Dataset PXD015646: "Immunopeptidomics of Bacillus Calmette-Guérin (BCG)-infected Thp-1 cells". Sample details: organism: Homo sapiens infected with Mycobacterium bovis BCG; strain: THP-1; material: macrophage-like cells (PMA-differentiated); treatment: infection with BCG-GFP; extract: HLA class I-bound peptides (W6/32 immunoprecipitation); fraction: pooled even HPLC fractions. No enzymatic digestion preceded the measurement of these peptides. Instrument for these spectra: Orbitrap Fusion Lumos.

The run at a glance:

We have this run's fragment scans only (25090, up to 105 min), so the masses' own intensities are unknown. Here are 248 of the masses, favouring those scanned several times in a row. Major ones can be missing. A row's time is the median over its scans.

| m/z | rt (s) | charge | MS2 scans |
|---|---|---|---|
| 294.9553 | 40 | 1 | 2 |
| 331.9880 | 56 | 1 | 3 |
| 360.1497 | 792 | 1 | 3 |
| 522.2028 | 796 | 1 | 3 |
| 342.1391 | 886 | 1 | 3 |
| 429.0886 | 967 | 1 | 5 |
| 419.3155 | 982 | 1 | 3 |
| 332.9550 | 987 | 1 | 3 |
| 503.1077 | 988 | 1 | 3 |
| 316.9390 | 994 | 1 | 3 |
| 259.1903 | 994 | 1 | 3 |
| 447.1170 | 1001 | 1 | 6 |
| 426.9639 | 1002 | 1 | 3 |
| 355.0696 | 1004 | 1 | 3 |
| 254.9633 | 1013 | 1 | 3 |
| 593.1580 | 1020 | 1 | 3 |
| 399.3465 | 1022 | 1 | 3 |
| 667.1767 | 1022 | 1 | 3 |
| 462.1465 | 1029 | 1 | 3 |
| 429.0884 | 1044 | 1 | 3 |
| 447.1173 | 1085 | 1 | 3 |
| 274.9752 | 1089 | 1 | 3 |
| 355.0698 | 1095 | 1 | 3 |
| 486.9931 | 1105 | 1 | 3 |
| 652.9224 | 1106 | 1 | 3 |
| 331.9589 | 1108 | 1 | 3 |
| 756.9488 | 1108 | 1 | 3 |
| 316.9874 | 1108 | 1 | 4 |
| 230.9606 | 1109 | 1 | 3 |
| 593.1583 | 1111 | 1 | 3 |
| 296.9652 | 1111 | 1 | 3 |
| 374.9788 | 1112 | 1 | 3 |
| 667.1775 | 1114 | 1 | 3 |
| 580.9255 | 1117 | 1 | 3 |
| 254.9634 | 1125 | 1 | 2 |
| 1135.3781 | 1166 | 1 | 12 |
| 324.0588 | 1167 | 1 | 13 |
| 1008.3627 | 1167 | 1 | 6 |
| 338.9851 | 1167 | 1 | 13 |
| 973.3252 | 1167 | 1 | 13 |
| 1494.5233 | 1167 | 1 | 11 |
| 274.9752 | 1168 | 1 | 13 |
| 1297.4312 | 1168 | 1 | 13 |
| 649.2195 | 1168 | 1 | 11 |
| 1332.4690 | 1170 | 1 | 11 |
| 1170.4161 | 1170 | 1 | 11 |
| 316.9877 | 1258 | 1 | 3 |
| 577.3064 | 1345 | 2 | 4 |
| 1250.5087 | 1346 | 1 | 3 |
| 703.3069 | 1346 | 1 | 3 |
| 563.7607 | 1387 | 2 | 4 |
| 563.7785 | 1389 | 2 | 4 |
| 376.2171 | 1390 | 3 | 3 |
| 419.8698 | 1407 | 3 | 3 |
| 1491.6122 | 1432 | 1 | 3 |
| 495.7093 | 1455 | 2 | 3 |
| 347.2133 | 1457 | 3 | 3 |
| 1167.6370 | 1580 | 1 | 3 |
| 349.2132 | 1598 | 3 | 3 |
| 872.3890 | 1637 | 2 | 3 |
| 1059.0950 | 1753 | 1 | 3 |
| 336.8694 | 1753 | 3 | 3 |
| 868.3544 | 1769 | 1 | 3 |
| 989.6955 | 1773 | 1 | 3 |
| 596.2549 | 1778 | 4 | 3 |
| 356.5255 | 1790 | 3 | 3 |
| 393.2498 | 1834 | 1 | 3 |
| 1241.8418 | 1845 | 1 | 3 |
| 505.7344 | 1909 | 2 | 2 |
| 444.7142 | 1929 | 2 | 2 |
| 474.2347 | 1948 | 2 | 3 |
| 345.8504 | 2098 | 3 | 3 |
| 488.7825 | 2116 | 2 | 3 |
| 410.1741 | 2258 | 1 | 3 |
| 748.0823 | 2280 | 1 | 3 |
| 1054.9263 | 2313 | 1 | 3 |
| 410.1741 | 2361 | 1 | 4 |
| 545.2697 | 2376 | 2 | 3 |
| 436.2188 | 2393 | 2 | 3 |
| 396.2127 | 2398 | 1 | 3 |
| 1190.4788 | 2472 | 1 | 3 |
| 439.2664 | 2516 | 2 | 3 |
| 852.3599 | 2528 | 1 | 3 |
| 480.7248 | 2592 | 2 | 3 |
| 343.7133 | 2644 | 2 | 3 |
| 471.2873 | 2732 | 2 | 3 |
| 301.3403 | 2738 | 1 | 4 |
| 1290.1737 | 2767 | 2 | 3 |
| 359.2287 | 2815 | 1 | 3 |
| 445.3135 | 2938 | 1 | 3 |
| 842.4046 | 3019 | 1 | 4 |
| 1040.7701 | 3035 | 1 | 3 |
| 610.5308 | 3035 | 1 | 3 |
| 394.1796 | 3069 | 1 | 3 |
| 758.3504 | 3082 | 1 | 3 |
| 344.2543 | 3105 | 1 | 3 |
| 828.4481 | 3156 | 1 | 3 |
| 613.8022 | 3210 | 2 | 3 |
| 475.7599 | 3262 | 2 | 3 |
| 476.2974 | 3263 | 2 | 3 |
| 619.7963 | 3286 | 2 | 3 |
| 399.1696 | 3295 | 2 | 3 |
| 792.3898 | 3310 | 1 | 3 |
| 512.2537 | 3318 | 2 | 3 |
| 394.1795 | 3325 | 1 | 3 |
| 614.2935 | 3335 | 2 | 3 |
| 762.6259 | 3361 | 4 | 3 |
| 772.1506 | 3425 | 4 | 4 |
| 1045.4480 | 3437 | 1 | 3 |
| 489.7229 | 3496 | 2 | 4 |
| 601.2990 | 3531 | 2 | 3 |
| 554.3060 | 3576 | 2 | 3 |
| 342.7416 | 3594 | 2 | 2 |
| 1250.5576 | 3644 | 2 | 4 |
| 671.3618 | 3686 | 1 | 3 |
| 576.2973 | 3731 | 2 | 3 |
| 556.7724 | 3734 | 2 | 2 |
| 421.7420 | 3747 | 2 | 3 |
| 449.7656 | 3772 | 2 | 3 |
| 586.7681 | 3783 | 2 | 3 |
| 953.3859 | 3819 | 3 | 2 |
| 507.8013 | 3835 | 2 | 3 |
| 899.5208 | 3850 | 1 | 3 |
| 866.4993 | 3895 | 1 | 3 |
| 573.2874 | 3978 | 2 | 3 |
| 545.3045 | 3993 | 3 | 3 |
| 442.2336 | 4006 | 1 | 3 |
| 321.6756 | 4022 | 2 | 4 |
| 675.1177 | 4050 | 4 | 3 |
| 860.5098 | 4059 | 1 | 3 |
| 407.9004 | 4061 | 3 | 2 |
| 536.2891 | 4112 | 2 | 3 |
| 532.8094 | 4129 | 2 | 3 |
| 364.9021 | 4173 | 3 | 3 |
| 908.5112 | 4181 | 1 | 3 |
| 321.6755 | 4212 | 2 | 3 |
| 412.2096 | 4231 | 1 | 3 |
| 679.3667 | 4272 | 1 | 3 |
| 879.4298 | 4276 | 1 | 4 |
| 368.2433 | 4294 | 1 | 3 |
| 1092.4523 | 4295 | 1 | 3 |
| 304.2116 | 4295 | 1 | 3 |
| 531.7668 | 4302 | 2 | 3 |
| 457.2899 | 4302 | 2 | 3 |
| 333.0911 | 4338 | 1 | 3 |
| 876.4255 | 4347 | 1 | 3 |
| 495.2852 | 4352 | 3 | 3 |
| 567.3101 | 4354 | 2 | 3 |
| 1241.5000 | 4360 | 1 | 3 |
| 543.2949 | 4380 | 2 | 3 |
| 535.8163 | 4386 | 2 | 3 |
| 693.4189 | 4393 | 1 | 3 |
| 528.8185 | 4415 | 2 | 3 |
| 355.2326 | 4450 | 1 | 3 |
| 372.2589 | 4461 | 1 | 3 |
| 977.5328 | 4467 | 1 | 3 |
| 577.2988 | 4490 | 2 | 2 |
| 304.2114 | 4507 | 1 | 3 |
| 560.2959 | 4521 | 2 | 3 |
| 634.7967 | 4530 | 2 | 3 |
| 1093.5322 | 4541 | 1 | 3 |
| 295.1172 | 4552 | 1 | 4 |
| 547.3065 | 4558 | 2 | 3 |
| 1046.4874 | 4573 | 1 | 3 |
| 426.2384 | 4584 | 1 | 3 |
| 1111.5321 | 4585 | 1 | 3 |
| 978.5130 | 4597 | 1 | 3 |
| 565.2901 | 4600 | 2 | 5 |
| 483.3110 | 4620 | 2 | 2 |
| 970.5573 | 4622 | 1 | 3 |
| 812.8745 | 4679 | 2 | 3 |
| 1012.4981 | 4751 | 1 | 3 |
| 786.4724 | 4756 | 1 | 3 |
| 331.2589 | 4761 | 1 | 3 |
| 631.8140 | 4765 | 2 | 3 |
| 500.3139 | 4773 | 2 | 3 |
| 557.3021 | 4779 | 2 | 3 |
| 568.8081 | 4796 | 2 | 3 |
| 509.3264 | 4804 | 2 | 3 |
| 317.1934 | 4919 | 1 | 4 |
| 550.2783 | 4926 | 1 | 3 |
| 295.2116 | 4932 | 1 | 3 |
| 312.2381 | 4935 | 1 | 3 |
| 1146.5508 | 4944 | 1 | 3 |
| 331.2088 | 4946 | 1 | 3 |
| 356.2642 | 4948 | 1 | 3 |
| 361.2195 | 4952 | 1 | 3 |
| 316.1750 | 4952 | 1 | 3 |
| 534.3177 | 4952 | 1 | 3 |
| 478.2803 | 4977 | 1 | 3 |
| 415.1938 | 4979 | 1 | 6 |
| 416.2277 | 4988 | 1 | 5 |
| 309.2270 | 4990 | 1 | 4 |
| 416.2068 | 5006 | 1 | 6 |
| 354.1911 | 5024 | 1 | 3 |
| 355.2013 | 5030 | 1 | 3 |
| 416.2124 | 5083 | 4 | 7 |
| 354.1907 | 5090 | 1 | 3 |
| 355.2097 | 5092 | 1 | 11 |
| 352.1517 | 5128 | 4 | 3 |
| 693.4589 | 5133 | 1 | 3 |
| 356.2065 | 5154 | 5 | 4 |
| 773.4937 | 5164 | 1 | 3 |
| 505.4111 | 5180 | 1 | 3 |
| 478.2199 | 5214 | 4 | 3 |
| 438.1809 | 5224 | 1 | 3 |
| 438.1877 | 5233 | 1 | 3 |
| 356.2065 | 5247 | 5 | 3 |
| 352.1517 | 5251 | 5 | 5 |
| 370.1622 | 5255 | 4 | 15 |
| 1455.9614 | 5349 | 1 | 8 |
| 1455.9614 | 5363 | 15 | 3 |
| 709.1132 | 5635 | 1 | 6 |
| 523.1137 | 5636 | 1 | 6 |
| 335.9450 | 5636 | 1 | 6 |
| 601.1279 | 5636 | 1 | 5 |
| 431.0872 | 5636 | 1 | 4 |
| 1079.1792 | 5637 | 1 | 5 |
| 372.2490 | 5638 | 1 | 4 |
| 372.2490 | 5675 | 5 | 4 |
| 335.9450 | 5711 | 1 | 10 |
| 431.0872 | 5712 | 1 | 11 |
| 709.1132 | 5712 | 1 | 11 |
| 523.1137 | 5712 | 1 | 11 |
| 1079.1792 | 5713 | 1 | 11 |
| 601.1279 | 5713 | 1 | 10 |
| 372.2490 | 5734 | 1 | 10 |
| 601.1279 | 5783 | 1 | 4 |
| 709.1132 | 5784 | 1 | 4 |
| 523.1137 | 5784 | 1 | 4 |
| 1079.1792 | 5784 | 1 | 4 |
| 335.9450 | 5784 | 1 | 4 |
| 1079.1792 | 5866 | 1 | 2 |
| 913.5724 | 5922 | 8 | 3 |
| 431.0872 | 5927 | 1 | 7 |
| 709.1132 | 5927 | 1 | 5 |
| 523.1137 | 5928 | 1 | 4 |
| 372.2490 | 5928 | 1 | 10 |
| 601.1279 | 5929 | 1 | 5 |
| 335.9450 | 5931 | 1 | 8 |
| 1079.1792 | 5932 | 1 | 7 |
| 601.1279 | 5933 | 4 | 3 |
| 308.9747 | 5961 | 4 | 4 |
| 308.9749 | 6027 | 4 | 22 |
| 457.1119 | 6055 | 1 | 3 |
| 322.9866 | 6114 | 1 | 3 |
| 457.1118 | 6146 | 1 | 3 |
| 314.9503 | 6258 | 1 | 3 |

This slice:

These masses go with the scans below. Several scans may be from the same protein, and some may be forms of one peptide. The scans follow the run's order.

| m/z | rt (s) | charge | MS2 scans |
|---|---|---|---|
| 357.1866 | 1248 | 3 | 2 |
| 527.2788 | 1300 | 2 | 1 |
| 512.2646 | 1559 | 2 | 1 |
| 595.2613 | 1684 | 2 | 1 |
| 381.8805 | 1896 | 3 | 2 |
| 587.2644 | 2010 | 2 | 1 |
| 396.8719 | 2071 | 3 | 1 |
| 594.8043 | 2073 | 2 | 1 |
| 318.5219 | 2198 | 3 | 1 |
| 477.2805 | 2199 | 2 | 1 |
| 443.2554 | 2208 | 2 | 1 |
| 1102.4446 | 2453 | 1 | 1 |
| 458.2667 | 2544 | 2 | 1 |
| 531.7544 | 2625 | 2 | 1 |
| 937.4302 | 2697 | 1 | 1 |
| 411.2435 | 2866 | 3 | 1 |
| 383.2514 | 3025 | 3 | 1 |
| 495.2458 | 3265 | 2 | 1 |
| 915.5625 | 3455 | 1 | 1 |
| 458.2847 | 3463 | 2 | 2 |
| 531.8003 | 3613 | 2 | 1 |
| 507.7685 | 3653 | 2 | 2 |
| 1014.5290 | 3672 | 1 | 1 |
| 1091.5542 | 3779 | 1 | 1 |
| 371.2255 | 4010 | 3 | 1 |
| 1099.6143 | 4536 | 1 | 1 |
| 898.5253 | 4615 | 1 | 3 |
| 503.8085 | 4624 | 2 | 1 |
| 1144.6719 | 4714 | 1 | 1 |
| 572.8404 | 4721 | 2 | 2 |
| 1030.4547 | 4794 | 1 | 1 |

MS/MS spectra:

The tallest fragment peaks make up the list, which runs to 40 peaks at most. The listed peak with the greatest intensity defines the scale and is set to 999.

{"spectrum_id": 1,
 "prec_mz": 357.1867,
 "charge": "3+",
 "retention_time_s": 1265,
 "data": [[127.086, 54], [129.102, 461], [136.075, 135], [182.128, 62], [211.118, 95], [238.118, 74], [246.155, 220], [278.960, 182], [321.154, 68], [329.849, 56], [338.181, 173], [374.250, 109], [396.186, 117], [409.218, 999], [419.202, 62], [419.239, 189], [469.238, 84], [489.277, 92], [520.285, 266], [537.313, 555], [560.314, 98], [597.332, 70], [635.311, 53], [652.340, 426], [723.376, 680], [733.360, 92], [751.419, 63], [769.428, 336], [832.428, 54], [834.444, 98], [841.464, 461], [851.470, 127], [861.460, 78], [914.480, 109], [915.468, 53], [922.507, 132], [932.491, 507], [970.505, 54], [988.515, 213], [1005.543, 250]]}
Peptide candidates:
* M[+15.9949]AKADKARY | 0.99
Fragment ions: 136.075 is immonium Y; 321.154 is y2-NH3; 338.181 is y2; 409.218 is y3; 469.238 is b5-CH4SO; 520.285 is y4-NH3; 537.313 is y4; 597.332 is b6-CH4SO; 635.311 is y5-NH3; 652.340 is y5; 723.376 is y6; 834.444 is y7-NH3; 851.470 is y7; 922.507 is y8

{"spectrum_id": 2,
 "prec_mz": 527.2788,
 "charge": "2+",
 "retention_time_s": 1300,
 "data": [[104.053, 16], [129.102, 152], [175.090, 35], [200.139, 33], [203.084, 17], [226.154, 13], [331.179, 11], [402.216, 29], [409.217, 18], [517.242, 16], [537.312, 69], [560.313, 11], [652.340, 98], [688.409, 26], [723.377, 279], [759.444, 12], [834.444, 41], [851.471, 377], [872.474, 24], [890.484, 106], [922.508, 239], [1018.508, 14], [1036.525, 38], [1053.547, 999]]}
Against scan 1, the neutral mass is about 16.00 Da lighter. Recurring here: scan 1's y3, y4, y5, y6, y7 and y8.
Peptide candidates:
* MAKADKARY | 0.99
Fragment ions: 104.053 is immonium M; 175.090 is a2; 200.139 is internal AK; 203.084 is b2; 331.179 is b3; 402.216 is b4; 409.217 is y3; 517.242 is b5; 537.312 is y4; 652.340 is y5; 723.377 is y6; 834.444 is y7-NH3; 851.471 is y7; 872.474 is b8; 922.508 is y8; 1053.547 is parent

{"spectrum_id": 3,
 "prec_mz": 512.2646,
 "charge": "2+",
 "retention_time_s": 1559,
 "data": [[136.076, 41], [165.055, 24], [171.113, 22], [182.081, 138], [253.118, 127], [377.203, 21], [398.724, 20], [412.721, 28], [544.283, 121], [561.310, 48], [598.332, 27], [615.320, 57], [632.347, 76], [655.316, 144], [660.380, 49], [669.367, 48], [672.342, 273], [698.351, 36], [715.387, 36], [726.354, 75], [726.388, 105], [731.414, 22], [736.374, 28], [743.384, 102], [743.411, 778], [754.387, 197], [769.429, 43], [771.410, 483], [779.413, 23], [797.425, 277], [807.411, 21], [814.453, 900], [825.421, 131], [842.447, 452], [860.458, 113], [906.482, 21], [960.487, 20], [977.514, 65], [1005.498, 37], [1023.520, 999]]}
Peptide candidates:
* SGRKDQVAY | 0.99
Fragment ions: 136.076 is immonium Y; 182.081 is y1; 253.118 is y2; 377.203 is b7-H2O²⁺; 412.721 is b8-H2O²⁺; 544.283 is b5; 655.316 is b6-NH3; 672.342 is b6; 743.411 is a7; 754.387 is b7-NH3; 771.410 is b7; 814.453 is a8; 825.421 is b8-NH3; 842.447 is b8; 1023.520 is parent

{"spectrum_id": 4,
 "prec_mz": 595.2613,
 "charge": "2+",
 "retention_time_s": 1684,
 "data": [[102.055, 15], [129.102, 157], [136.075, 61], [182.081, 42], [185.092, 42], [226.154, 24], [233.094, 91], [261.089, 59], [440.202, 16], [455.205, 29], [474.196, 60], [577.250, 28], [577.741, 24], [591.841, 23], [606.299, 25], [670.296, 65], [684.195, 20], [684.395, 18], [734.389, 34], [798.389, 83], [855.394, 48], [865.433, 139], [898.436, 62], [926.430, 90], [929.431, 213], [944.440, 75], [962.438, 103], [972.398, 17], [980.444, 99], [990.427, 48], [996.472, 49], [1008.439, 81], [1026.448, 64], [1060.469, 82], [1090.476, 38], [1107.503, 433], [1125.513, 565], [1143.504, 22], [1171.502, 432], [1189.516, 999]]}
Peptide candidates:
* EMMKRNM[+15.9949]AY | 0.99
Fragment ions: 102.055 is a1; 136.075 is immonium Y; 182.081 is y1; 233.094 is a2; 261.089 is b2; 606.299 is y5-CH4SO; 670.296 is y5; 734.389 is y6-CH4SO; 798.389 is y6; 865.433 is y7-CH4SO; 929.431 is y7; 944.440 is b8-CH4SO; 980.444 is a8; 990.427 is b8-H2O; 996.472 is y8-CH4SO; 1008.439 is b8; 1060.469 is y8; 1189.516 is parent

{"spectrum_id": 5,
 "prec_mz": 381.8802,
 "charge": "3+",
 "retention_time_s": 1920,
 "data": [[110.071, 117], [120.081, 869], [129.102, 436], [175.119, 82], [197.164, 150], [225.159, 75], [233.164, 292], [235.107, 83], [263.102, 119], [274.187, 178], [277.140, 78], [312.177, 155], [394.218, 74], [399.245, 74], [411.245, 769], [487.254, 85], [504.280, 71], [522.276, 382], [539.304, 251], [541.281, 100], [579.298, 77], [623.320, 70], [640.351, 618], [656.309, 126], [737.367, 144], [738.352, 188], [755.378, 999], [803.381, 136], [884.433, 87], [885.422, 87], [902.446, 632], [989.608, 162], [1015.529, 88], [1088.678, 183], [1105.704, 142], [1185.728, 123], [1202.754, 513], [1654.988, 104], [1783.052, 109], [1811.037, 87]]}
Peptide candidates:
* KLFDTQHRV | 0.99
Fragment ions: 110.071 is immonium H; 120.081 is immonium F; 225.159 is b2-NH3; 235.107 is internal FD-CO; 263.102 is internal FD; 274.187 is y2; 394.218 is y3-NH3; 411.245 is y3; 487.254 is b4-NH3; 504.280 is b4; 522.276 is y4-NH3; 539.304 is y4; 623.320 is y5-NH3; 640.351 is y5; 737.367 is y6-H2O; 738.352 is y6-NH3; 755.378 is y6; 884.433 is y7-H2O; 885.422 is y7-NH3; 902.446 is y7; 1015.529 is y8

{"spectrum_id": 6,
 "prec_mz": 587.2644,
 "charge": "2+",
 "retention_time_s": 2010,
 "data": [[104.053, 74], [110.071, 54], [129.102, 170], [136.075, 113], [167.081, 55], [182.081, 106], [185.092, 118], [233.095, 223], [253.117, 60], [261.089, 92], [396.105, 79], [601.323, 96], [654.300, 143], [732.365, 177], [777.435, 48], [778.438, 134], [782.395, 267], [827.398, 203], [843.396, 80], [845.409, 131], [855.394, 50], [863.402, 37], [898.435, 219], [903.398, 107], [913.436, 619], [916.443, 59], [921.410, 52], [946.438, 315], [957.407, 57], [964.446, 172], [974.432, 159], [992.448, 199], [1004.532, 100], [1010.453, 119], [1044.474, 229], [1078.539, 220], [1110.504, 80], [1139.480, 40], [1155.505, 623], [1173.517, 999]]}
Relative to scan 4, the neutral mass is about 15.99 Da lighter. Recurring here: scan 4's b2 and y1. Moved by the same mass: that scan's b8 to 992.448, y5 to 654.300, y6 to 782.395, y7 to 913.436, y8 to 1044.474.
Peptide candidates:
* EMMKRNMAY | 0.99
Fragment ions: 104.053 is immonium M; 136.075 is immonium Y; 182.081 is y1; 233.095 is a2; 253.117 is y2; 261.089 is b2; 654.300 is y5; 782.395 is y6; 903.398 is b7-H2O; 913.436 is y7; 921.410 is b7; 964.446 is a8; 974.432 is b8-H2O; 992.448 is b8; 1044.474 is y8; 1173.517 is parent

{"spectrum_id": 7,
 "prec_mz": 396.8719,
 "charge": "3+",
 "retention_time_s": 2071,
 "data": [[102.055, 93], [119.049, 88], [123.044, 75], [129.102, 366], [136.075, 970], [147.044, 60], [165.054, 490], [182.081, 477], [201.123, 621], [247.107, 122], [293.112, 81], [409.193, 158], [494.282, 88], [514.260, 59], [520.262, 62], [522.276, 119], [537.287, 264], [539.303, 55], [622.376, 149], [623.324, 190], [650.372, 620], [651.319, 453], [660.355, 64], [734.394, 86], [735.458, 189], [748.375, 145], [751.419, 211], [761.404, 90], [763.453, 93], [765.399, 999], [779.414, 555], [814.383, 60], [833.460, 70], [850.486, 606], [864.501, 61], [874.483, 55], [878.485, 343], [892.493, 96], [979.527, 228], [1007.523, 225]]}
Peptide candidates:
* DLKHRDLEY | 0.99
Fragment ions: 102.055 is immonium E; 136.075 is immonium Y; 182.081 is y1; 201.123 is a2; 293.112 is y2-H2O; 409.193 is internal HRD; 514.260 is internal RDLE; 522.276 is internal HRDL; 537.287 is y8²⁺; 622.376 is a5; 650.372 is b5; 748.375 is b6-NH3; 765.399 is b6; 814.383 is y6-H2O; 850.486 is a7; 878.485 is b7; 979.527 is a8; 1007.523 is b8

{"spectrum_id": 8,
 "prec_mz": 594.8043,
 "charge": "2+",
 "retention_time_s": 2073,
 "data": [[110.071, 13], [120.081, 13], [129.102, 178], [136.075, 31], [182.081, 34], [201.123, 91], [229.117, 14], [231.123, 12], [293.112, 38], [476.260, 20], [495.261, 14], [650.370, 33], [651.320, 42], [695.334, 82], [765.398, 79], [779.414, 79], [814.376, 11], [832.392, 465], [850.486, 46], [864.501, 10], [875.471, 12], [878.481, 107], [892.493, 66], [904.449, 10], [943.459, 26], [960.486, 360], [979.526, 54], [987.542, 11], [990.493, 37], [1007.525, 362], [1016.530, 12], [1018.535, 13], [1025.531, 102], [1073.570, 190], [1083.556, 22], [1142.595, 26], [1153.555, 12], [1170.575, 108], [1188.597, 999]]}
Same neutral mass as scan 7, in a different charge state and at about the same time. Recurring here: that scan's b5, b6, b7, b8 and y1.
Peptide candidates:
* DLKHRDLEY | 0.99
Fragment ions: 110.071 is immonium H; 136.075 is immonium Y; 182.081 is y1; 201.123 is a2; 229.117 is b2; 293.112 is y2-H2O; 476.260 is b4-H2O; 495.261 is b8-H2O²⁺; 650.370 is b5; 695.334 is y5; 765.398 is b6; 814.376 is y6-H2O; 832.392 is y6; 850.486 is a7; 878.481 is b7; 943.459 is y7-NH3; 960.486 is y7; 979.526 is a8; 990.493 is b8-NH3; 1007.525 is b8; 1073.570 is y8; 1188.597 is parent

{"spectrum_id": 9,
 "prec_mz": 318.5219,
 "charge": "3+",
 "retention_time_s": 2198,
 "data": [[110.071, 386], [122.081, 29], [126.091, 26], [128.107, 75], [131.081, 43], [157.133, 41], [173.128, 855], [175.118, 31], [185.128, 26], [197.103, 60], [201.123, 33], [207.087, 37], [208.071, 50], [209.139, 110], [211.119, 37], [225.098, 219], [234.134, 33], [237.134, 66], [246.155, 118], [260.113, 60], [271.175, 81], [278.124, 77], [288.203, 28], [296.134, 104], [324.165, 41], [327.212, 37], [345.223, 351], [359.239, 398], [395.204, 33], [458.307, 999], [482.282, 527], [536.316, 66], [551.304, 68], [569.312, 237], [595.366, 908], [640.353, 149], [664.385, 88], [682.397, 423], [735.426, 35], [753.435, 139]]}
Peptide candidates:
* SLASHVARL | 0.99
Fragment ions: 110.071 is immonium H; 157.133 is internal LA-CO; 173.128 is a2; 185.128 is internal LA; 197.103 is internal SH-CO; 201.123 is b2; 207.087 is internal SH-H2O; 209.139 is internal HV-CO; 225.098 is internal SH; 237.134 is internal HV; 271.175 is y2-NH3; 278.124 is internal ASH-H2O; 288.203 is y2; 296.134 is internal ASH; 324.165 is internal SHV; 327.212 is internal VAR; 359.239 is y3; 395.204 is internal ASHV; 458.307 is y4; 595.366 is y5; 664.385 is y6-H2O; 682.397 is y6; 735.426 is y7-H2O; 753.435 is y7

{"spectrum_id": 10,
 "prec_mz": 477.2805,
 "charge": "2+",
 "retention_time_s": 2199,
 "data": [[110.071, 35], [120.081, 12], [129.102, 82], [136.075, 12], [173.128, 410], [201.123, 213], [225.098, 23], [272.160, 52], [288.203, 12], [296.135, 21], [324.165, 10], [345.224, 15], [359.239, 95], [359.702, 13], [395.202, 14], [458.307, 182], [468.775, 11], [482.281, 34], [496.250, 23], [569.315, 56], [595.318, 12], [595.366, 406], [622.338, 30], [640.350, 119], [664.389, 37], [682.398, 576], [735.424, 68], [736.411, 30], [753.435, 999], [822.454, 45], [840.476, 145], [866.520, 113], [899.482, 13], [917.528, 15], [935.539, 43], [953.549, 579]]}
Same neutral mass as scan 9, in a different charge state and at about the same time. Shared peaks include scan 9's b2, y2, y3, y4, y5, y6 and y7.
Peptide candidates:
* SLASHVARL | 0.99
Fragment ions: 110.071 is immonium H; 173.128 is a2; 201.123 is b2; 225.098 is internal SH; 272.160 is b3; 288.203 is y2; 296.135 is internal ASH; 324.165 is internal SHV; 359.239 is y3; 395.202 is internal ASHV; 458.307 is y4; 496.250 is b5; 595.318 is b6; 595.366 is y5; 664.389 is y6-H2O; 682.398 is y6; 735.424 is y7-H2O; 736.411 is y7-NH3; 753.435 is y7; 822.454 is b8; 866.520 is y8; 953.549 is parent

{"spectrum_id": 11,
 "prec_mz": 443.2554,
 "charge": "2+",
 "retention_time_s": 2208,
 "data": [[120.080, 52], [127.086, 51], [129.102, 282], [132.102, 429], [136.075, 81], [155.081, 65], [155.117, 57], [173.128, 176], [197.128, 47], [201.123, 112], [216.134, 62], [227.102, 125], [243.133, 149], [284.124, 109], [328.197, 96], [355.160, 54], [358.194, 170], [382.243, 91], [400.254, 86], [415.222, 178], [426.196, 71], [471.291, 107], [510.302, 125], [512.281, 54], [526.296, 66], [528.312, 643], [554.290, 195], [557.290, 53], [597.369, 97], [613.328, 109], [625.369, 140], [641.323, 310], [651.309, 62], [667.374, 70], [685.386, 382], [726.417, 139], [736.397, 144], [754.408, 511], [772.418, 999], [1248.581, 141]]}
Peptide candidates:
* LSKAAGPEL | 0.99
Fragment ions: 127.086 is internal GP-CO; 132.102 is y1; 155.081 is internal GP; 173.128 is a2; 201.123 is b2; 216.134 is internal SK; 227.102 is internal PE; 243.133 is y2-H2O; 284.124 is internal GPE; 328.197 is internal KAAG; 355.160 is internal AGPE; 358.194 is y3; 382.243 is b4-H2O; 400.254 is b4; 415.222 is y4; 471.291 is b5; 510.302 is b6-H2O; 528.312 is b6; 557.290 is y6; 597.369 is a7; 625.369 is b7; 667.374 is y7-H2O; 685.386 is y7; 726.417 is a8; 736.397 is b8-H2O; 754.408 is b8; 772.418 is y8

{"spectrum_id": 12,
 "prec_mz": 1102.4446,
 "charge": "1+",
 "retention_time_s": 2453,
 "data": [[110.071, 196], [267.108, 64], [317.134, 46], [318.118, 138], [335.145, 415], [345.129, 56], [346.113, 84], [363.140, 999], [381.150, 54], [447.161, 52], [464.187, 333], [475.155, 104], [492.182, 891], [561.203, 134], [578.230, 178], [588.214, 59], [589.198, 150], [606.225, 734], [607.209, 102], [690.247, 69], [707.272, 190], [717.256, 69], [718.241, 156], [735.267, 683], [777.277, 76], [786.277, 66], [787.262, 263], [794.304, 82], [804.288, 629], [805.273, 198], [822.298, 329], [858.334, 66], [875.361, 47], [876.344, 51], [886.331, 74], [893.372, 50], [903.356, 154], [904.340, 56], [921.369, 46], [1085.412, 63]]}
Peptide candidates:
* [-17.0265]-QNHENESVY | 0.99
Fragment ions: 110.071 is immonium H; 267.108 is internal HE; 335.145 is a3; 363.140 is b3; 381.150 is internal NHE; 464.187 is a4; 475.155 is b4-NH3; 492.182 is b4; 578.230 is a5; 588.214 is b5-H2O; 589.198 is b5-NH3; 606.225 is b5; 707.272 is a6; 717.256 is b6-H2O; 718.241 is b6-NH3; 735.267 is b6; 794.304 is a7; 804.288 is b7-H2O; 805.273 is b7-NH3; 822.298 is b7; 893.372 is a8; 903.356 is b8-H2O; 904.340 is b8-NH3; 921.369 is b8; 1085.412 is parent-NH3

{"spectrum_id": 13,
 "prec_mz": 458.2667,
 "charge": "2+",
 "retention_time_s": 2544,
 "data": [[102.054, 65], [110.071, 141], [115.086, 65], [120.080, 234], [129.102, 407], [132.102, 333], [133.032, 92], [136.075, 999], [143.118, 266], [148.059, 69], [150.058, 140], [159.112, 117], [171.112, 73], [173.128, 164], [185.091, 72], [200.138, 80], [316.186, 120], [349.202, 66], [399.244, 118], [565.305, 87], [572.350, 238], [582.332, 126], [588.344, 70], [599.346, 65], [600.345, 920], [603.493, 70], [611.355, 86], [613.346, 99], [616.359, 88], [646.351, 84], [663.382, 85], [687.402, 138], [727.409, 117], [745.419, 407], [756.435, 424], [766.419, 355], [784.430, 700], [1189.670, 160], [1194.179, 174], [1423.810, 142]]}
Peptide candidates:
* GLVRSSPSL | 0.99
Fragment ions: 132.102 is y1; 143.118 is a2; 171.112 is b2; 185.091 is internal SP; 316.186 is y3; 349.202 is b7²⁺; 572.350 is a6; 582.332 is b6-H2O; 600.345 is b6; 646.351 is y6; 727.409 is y7-H2O; 745.419 is y7; 756.435 is a8; 766.419 is b8-H2O; 784.430 is b8

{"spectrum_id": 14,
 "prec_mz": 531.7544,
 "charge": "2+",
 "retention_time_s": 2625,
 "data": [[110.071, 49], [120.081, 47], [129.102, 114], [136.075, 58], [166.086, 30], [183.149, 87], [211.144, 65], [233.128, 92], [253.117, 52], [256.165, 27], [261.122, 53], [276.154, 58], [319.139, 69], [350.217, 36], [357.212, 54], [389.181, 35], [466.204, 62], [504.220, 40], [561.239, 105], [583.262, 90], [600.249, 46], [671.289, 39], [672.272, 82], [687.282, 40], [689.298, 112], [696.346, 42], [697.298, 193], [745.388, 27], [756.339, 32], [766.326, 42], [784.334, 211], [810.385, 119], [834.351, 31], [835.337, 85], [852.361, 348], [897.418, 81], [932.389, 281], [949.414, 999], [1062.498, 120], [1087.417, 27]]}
Peptide candidates:
* LPYQGHNSF | 0.99
Fragment ions: 110.071 is immonium H; 120.081 is immonium F; 136.075 is immonium Y; 166.086 is y1; 183.149 is a2; 211.144 is b2; 233.128 is internal PY-CO; 253.117 is y2; 261.122 is internal PY; 389.181 is internal PYQ; 466.204 is y8-H2O²⁺; 504.220 is y4; 561.239 is y5; 583.262 is internal PYQGH; 671.289 is y6-H2O; 672.272 is y6-NH3; 689.298 is y6; 696.346 is b6; 697.298 is internal PYQGHN; 810.385 is b7; 834.351 is y7-H2O; 835.337 is y7-NH3; 852.361 is y7; 897.418 is b8; 932.389 is y8-NH3; 949.414 is y8; 1062.498 is parent

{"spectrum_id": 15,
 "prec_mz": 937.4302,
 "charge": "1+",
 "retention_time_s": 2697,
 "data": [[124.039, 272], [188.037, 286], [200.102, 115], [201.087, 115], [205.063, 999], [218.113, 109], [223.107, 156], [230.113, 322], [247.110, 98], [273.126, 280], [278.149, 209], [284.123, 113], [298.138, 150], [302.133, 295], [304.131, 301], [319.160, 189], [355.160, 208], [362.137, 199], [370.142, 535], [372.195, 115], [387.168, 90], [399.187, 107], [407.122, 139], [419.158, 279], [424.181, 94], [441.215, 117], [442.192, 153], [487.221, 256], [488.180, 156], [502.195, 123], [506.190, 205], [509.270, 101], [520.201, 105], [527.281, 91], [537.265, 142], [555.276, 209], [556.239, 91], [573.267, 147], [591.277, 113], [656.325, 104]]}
Peptide candidates:
* GM[+15.9949]VDSITQA | 0.99
Fragment ions: 200.102 is y2-H2O; 205.063 is b2; 218.113 is y2; 284.123 is internal VDS-H2O; 302.133 is internal VDS; 304.131 is b3; 319.160 is y3; 355.160 is b4-CH4SO; 362.137 is internal M[+15.9949]VD; 419.158 is b4; 442.192 is b5-CH4SO; 488.180 is b5-H2O; 506.190 is b5; 555.276 is b6-CH4SO; 656.325 is b7-CH4SO

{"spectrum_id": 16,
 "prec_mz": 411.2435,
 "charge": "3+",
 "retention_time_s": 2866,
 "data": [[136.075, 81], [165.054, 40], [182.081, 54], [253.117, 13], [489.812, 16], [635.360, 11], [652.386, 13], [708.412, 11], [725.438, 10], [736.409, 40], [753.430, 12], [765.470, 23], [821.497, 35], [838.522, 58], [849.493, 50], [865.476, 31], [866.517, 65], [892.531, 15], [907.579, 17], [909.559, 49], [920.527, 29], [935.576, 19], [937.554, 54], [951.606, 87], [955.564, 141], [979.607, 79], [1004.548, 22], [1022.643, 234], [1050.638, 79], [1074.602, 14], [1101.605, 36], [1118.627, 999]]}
Peptide candidates:
* IPRIERTLAY | 0.95
Fragment ions: 136.075 is immonium Y; 182.081 is y1; 253.117 is y2; 652.386 is internal PRIER; 753.430 is internal PRIERT; 765.470 is b6; 838.522 is a7; 849.493 is b7-NH3; 865.476 is y7; 866.517 is b7; 951.606 is a8; 979.607 is b8; 1004.548 is y8-NH3; 1022.643 is a9; 1050.638 is b9; 1101.605 is y9-NH3; 1118.627 is y9

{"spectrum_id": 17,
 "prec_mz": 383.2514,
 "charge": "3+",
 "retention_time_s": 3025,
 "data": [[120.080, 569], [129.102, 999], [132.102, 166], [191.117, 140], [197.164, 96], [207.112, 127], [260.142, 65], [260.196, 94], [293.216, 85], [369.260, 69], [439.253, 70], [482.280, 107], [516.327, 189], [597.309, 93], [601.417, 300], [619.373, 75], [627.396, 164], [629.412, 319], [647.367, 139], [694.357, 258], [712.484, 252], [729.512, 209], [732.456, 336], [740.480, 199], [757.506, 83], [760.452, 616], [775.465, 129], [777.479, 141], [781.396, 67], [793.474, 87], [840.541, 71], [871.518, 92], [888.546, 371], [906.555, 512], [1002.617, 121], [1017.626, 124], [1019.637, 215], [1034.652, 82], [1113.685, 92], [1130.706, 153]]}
Peptide candidates:
* KLVRFLMKL | 0.99
Fragment ions: 120.080 is immonium F; 132.102 is y1; 260.196 is y2; 369.260 is internal LVR; 516.327 is internal LVRF; 627.396 is b5-NH3; 729.512 is a6; 740.480 is b6-NH3; 757.506 is b6; 871.518 is b7-NH3; 888.546 is b7; 906.555 is y7; 1002.617 is y8-NH3; 1019.637 is y8

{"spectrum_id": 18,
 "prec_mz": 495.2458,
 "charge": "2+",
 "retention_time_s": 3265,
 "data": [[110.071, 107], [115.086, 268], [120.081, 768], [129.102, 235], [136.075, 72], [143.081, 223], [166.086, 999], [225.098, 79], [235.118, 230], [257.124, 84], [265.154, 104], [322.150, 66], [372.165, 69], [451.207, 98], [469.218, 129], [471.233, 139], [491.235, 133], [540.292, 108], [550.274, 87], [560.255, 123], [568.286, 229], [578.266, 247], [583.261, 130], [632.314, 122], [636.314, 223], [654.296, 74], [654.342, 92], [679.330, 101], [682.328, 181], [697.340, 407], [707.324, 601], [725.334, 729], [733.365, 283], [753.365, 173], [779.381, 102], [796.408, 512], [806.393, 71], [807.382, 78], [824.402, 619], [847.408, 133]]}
Peptide candidates:
* AANPHSFVF | 0.99
Fragment ions: 110.071 is immonium H; 115.086 is a2; 120.081 is immonium F; 143.081 is b2; 166.086 is y1; 225.098 is internal HS; 235.118 is internal PH; 257.124 is b3; 265.154 is y2; 322.150 is internal PHS; 372.165 is internal HSF; 469.218 is internal PHSF; 471.233 is internal HSFV; 491.235 is b5; 550.274 is a6; 560.255 is b6-H2O; 568.286 is internal PHSFV; 578.266 is b6; 636.314 is y5; 697.340 is a7; 707.324 is b7-H2O; 725.334 is b7; 733.365 is y6; 796.408 is a8; 806.393 is b8-H2O; 807.382 is b8-NH3; 824.402 is b8; 847.408 is y7

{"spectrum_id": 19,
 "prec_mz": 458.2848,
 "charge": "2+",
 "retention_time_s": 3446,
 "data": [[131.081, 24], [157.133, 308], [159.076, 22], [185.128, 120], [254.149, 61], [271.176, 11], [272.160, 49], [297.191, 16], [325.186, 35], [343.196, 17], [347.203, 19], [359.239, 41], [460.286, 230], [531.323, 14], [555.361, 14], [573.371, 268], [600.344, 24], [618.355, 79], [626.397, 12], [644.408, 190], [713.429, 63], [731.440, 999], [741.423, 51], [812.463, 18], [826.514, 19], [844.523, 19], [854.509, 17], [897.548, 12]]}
Peptide candidates:
* ALSALTARL | 0.99
Fragment ions: 131.081 is internal SA-CO; 157.133 is a2; 159.076 is internal SA; 185.128 is b2; 254.149 is b3-H2O; 271.176 is y2-NH3; 272.160 is b3; 325.186 is b4-H2O; 343.196 is b4; 359.239 is y3; 460.286 is y4; 555.361 is y5-H2O; 573.371 is y5; 626.397 is y6-H2O; 644.408 is y6; 713.429 is y7-H2O; 731.440 is y7; 826.514 is y8-H2O; 844.523 is y8

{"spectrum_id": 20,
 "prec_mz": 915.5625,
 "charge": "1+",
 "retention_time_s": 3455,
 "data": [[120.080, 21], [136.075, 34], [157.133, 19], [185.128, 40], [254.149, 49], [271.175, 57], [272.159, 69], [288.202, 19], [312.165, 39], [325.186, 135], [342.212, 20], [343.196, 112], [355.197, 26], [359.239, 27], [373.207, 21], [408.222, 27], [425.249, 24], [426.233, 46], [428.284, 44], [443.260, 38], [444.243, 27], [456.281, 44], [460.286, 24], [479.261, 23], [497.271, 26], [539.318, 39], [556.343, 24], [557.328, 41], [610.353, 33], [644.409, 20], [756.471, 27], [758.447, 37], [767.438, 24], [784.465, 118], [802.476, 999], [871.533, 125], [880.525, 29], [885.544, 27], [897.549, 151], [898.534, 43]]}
Same neutral mass as scan 19, at another charge and at about the same time. The peaks in common include scan 19's b2, b3, b4, y3, y4 and y6.
Peptide candidates:
* ALSALTARL | 0.98
Fragment ions: 157.133 is a2; 185.128 is b2; 272.159 is b3; 288.202 is y2; 325.186 is b4-H2O; 343.196 is b4; 359.239 is y3; 373.207 is internal SALT; 428.284 is a5; 443.260 is y4-NH3; 456.281 is b5; 460.286 is y4; 539.318 is b6-H2O; 556.343 is y5-NH3; 557.328 is b6; 610.353 is b7-H2O; 644.409 is y6; 756.471 is a8; 767.438 is b8-NH3; 784.465 is b8; 897.549 is parent-H2O; 898.534 is parent-NH3

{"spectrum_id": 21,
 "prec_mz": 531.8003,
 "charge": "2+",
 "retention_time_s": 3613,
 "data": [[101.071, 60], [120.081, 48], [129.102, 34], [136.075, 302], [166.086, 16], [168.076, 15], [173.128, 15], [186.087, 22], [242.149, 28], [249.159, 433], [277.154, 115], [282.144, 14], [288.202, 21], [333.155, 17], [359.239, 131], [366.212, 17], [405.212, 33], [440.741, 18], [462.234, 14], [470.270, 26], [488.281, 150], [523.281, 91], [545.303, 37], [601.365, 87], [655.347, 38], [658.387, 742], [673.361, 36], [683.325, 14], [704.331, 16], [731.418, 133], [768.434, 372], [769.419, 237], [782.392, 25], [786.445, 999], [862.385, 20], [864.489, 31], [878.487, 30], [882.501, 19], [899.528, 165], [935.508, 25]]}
Peptide candidates:
* YLQGLEARL | 0.99
Fragment ions: 101.071 is immonium Q; 136.075 is immonium Y; 186.087 is internal QG; 242.149 is internal LQ; 249.159 is a2; 277.154 is b2; 288.202 is y2; 359.239 is y3; 405.212 is b3; 462.234 is b4; 470.270 is y4-H2O; 488.281 is y4; 523.281 is parent-NH3²⁺; 601.365 is y5; 658.387 is y6; 768.434 is y7-H2O; 769.419 is y7-NH3; 786.445 is y7; 882.501 is y8-NH3; 899.528 is y8

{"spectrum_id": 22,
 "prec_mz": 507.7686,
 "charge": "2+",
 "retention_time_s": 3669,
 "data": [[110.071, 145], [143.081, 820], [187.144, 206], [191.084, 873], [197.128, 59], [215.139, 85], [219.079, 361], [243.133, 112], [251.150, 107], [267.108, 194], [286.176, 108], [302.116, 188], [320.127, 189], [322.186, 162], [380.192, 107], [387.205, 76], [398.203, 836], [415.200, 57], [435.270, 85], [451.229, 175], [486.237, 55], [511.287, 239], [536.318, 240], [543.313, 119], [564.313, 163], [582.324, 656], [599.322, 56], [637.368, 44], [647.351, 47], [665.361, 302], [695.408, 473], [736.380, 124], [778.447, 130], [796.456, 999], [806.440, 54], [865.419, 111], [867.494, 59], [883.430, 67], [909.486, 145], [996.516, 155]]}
Peptide candidates:
* SMTLAIHEI | 0.99
Fragment ions: 110.071 is immonium H; 187.144 is internal TL-CO; 191.084 is a2; 197.128 is internal TL-H2O; 215.139 is internal TL; 219.079 is b2; 243.133 is y2-H2O; 251.150 is internal IH; 267.108 is internal HE; 286.176 is internal TLA; 302.116 is b3-H2O; 320.127 is b3; 322.186 is internal AIH; 380.192 is y3-H2O; 398.203 is y3; 415.200 is b4-H2O; 435.270 is internal LAIH; 451.229 is internal AIHE; 486.237 is b5-H2O; 511.287 is y4; 564.313 is y5-H2O; 582.324 is y5; 599.322 is b6-H2O; 695.408 is y6; 736.380 is b7-H2O; 778.447 is y7-H2O; 796.456 is y7; 865.419 is b8-H2O; 883.430 is b8; 909.486 is y8-H2O

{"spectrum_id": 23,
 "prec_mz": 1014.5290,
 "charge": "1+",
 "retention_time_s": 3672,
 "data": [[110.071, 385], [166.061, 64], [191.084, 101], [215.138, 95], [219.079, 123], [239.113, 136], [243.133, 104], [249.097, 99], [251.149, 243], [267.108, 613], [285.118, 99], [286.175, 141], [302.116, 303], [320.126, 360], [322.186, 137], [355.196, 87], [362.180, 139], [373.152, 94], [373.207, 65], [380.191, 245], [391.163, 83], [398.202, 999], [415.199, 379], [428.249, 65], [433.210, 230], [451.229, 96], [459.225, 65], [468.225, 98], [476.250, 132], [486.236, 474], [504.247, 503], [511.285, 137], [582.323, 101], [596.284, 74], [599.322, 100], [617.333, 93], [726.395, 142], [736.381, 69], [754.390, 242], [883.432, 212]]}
The same neutral mass as scan 22, in a different charge state and at about the same time. The peaks in common include scan 22's b2, b3, b8, y3, y4 and y5.
Peptide candidates:
* SMTLAIHEI | 0.99
Fragment ions: 110.071 is immonium H; 191.084 is a2; 215.138 is internal TL; 219.079 is b2; 239.113 is internal HE-CO; 243.133 is y2-H2O; 249.097 is internal HE-H2O; 251.149 is internal IH; 267.108 is internal HE; 286.175 is internal TLA; 320.126 is b3; 322.186 is internal AIH; 380.191 is y3-H2O; 398.202 is y3; 415.199 is b4-H2O; 433.210 is b4; 451.229 is internal AIHE; 476.250 is a5; 486.236 is b5-H2O; 504.247 is b5; 511.285 is y4; 582.323 is y5; 599.322 is b6-H2O; 617.333 is b6; 726.395 is a7; 736.381 is b7-H2O; 754.390 is b7; 883.432 is b8

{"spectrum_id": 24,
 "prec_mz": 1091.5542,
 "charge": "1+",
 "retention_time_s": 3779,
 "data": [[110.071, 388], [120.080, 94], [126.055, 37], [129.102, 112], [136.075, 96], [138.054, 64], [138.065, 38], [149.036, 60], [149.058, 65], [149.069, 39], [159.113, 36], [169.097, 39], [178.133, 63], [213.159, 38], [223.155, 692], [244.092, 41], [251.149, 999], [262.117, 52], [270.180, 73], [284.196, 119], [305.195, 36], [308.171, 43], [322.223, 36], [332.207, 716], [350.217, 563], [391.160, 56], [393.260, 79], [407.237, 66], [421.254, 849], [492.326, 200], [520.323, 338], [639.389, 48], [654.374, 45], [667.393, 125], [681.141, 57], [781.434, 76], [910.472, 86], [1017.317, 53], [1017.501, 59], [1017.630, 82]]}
Peptide candidates:
* HLVAVFNEY | 0.99
Fragment ions: 110.071 is immonium H; 120.080 is immonium F; 136.075 is immonium Y; 213.159 is internal LV; 223.155 is a2; 244.092 is internal NE; 251.149 is b2; 262.117 is internal FN; 270.180 is internal VAV; 284.196 is internal LVA; 322.223 is a3; 350.217 is b3; 391.160 is internal FNE; 393.260 is a4; 421.254 is b4; 492.326 is a5; 520.323 is b5; 667.393 is b6; 781.434 is b7; 910.472 is b8

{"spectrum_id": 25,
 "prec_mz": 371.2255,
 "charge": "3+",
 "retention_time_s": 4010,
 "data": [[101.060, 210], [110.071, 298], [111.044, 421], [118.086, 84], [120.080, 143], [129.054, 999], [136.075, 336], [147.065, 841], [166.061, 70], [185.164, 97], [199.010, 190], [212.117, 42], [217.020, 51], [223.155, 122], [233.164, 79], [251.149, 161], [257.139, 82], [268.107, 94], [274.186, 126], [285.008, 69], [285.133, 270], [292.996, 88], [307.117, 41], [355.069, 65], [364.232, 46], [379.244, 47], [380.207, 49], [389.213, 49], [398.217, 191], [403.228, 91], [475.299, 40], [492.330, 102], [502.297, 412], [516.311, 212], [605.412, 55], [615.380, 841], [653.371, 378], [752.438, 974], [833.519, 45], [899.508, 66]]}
Peptide candidates:
* VLFHLLDRV | 0.99
Fragment ions: 110.071 is immonium H; 118.086 is y1; 120.080 is immonium F; 185.164 is a2; 274.186 is y2; 364.232 is internal HLL; 389.213 is y3; 398.217 is internal LFH; 502.297 is y4; 615.380 is y5; 752.438 is y6; 899.508 is y7

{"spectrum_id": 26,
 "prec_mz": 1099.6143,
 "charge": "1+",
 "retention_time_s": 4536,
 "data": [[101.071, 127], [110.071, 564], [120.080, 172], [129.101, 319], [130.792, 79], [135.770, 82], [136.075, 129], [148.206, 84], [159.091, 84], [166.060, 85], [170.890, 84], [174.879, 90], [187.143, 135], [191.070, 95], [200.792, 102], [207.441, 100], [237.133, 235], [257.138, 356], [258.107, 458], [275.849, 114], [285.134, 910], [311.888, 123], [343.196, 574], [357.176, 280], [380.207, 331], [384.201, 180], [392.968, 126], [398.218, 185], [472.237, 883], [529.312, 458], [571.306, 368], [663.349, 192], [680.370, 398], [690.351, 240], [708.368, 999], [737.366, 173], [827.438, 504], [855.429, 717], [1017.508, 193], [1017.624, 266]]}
Peptide candidates:
* TLQEVHFLL | 0.99
Fragment ions: 101.071 is immonium Q; 110.071 is immonium H; 120.080 is immonium F; 187.143 is a2; 237.133 is internal VH; 257.138 is internal HF-CO; 258.107 is internal QE; 285.134 is internal HF; 343.196 is b3; 357.176 is internal QEV; 384.201 is internal VHF; 398.218 is internal HFL; 472.237 is b4; 529.312 is y4; 571.306 is b5; 680.370 is a6; 690.351 is b6-H2O; 708.368 is b6; 827.438 is a7; 855.429 is b7

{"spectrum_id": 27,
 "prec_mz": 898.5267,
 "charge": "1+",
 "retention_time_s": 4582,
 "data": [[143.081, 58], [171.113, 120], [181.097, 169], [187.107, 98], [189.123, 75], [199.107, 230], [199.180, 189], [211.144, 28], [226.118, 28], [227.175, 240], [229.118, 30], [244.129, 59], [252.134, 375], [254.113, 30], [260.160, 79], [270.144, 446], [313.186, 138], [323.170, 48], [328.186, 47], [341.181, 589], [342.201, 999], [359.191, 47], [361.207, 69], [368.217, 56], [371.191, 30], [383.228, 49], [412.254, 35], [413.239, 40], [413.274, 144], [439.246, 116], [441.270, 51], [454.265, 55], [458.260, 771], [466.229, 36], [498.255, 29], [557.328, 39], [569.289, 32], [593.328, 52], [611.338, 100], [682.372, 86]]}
Peptide candidates:
* LLDVPTAAV | 0.99
Fragment ions: 143.081 is internal AA; 171.113 is y2-H2O; 181.097 is internal PT-H2O; 189.123 is y2; 199.107 is internal PT; 199.180 is a2; 226.118 is internal TAA-H2O; 227.175 is b2; 229.118 is internal LD; 244.129 is internal TAA; 252.134 is internal PTA-H2O; 260.160 is y3; 270.144 is internal PTA; 328.186 is internal LDV; 341.181 is internal PTAA; 342.201 is b3; 361.207 is y4; 413.274 is a4; 441.270 is b4; 458.260 is y5; 557.328 is y6

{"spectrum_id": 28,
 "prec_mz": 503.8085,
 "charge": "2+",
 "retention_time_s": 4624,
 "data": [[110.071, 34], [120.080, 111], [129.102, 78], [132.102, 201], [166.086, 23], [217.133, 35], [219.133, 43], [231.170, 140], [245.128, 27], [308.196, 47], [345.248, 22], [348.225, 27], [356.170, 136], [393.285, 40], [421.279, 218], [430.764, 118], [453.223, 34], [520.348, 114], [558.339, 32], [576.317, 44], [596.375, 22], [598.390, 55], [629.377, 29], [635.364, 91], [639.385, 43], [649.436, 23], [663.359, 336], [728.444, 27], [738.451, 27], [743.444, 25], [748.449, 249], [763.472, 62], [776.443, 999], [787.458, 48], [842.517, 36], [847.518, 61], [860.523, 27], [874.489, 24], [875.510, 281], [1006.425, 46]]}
Peptide candidates:
* FAHPPLLVL | 0.95
Fragment ions: 110.071 is immonium H; 120.080 is immonium F; 132.102 is y1; 231.170 is y2; 308.196 is internal PPL; 356.170 is b3; 421.279 is internal PPLL; 453.223 is b4; 520.348 is internal PPLLV; 635.364 is a6; 663.359 is b6; 748.449 is a7; 776.443 is b7; 847.518 is a8; 875.510 is b8

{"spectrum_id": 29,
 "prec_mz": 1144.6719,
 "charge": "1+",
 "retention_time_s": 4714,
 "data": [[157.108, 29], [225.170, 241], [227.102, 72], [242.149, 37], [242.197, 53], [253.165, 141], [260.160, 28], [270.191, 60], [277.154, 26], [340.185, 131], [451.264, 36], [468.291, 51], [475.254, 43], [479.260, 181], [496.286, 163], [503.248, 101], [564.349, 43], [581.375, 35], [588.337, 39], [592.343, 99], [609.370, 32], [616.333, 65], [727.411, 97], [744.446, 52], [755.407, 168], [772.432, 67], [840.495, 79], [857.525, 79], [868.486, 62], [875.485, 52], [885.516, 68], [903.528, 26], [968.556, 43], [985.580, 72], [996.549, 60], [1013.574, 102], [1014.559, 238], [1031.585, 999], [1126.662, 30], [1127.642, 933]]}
Peptide candidates: unknown

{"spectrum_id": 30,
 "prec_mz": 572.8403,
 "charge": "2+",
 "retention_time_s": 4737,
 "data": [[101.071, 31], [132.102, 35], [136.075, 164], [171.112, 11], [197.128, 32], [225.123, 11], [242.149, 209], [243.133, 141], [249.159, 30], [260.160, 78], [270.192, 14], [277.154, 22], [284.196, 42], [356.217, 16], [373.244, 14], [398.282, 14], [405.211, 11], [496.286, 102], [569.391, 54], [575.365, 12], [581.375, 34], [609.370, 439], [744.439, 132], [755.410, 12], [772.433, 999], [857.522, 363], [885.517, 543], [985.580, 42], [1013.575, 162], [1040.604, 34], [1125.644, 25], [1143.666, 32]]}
Peptide candidates:
* RLPEIYIQL | 0.99
Fragment ions: 101.071 is immonium Q; 132.102 is y1; 136.075 is immonium Y; 242.149 is y2-H2O; 243.133 is y2-NH3; 249.159 is internal IY-CO; 260.160 is y2; 270.192 is b2; 277.154 is internal IY; 356.217 is y3-NH3; 373.244 is y3; 405.211 is internal YIQ; 496.286 is b4; 581.375 is a5; 609.370 is b5; 744.439 is a6; 755.410 is b6-NH3; 772.433 is b6; 857.522 is a7; 885.517 is b7; 985.580 is a8; 1013.575 is b8

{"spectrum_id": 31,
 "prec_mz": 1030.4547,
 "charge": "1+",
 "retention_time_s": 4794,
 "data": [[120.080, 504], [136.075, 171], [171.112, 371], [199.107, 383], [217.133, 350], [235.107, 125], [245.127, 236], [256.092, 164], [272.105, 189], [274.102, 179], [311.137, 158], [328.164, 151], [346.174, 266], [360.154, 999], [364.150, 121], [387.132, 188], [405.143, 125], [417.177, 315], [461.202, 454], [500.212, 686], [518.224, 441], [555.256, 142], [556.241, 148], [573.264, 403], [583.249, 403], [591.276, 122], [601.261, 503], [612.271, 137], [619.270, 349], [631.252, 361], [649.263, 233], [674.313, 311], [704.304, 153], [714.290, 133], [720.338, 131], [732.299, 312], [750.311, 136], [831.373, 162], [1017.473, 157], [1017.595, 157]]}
Peptide candidates:
* TPFDGTMVY | 0.99
Fragment ions: 120.080 is immonium F; 136.075 is immonium Y; 171.112 is a2; 199.107 is b2; 217.133 is internal PF-CO; 245.127 is internal PF; 256.092 is internal DGT-H2O; 274.102 is internal DGT; 346.174 is b3; 360.154 is internal PFD; 405.143 is internal DGTM; 417.177 is internal PFDG; 461.202 is b4; 500.212 is b5-H2O; 518.224 is b5; 591.276 is a6; 601.261 is b6-H2O; 619.270 is b6; 649.263 is internal PFDGTM; 732.299 is b7-H2O; 750.311 is b7; 831.373 is b8-H2O

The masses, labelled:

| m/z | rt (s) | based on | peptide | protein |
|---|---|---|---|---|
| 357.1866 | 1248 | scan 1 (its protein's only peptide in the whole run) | M[+15.9949]AKADKARY | HMGB1 (rests on one peptide) |
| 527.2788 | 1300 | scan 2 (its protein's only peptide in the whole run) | MAKADKARY | HMGB1 (rests on one peptide) |
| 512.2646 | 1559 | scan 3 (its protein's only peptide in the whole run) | SGRKDQVAY | KPNA4 (rests on one peptide) |
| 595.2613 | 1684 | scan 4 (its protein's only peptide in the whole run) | EMMKRNM[+15.9949]AY | CRTAP (rests on one peptide) |
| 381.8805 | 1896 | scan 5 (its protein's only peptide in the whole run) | KLFDTQHRV | TRMT12 (rests on one peptide) |
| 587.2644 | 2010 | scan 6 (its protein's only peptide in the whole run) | EMMKRNMAY | CRTAP (rests on one peptide) |
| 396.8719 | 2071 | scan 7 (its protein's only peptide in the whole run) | DLKHRDLEY | FPGT (rests on one peptide) |
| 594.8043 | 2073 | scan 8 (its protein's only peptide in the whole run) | DLKHRDLEY | FPGT (rests on one peptide) |
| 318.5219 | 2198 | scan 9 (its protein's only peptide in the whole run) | SLASHVARL | PLEKHG2 (rests on one peptide) |
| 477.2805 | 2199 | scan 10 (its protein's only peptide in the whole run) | SLASHVARL | PLEKHG2 (rests on one peptide) |
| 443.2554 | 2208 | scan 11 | LSKAAGPEL | PARP14 |
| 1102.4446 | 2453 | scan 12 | [-17.0265]-QNHENESVY | KPNA2 |
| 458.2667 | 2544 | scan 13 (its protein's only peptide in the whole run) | GLVRSSPSL | SYS1 (rests on one peptide) |
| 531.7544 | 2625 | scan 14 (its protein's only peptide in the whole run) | LPYQGHNSF | TRMT11 (rests on one peptide) |
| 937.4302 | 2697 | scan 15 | GM[+15.9949]VDSITQA | TLN1 |
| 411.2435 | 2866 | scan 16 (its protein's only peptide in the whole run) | IPRIERTLAY | ATP6V1D (rests on one peptide) |
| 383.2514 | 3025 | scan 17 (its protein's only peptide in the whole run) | KLVRFLMKL | SNRPD1 (rests on one peptide) |
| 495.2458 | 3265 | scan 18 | AANPHSFVF | PPAN |
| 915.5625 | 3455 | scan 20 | ALSALTARL | RPN2 |
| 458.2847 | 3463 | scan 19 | ALSALTARL | RPN2 |
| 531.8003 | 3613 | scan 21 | YLQGLEARL | ATF6B |
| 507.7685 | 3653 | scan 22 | SMTLAIHEI | DEGS1 |
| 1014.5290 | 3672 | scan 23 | SMTLAIHEI | DEGS1 |
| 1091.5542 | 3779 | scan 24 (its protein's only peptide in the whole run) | HLVAVFNEY | ANXA11 (rests on one peptide) |
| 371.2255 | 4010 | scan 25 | VLFHLLDRV | MON2 |
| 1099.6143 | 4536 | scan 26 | TLQEVHFLL | PARP14 |
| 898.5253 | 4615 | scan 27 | LLDVPTAAV | IFI30 |
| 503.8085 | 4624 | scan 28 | FAHPPLLVL | PPAN |
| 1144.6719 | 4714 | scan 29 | no label | - |
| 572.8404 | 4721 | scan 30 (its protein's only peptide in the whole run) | RLPEIYIQL | EHD4 (rests on one peptide) |
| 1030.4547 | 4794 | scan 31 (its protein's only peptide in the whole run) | TPFDGTMVY | DHRS12 (rests on one peptide) |

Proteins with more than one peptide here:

- Scans 11 and 26: 2 peptides of Protein mono-ADP-ribosyltransferase PARP14 (PARP14, Q460N5, Homo sapiens). These scans cover residues 837-845 and 1163-1171 of its 1801 residues.
- Scans 18 and 28: 2 peptides of Suppressor of SWI4 1 homolog (PPAN, Q9NQ55, Homo sapiens). These scans cover residues 26-34 and 135-143 of its 473 residues.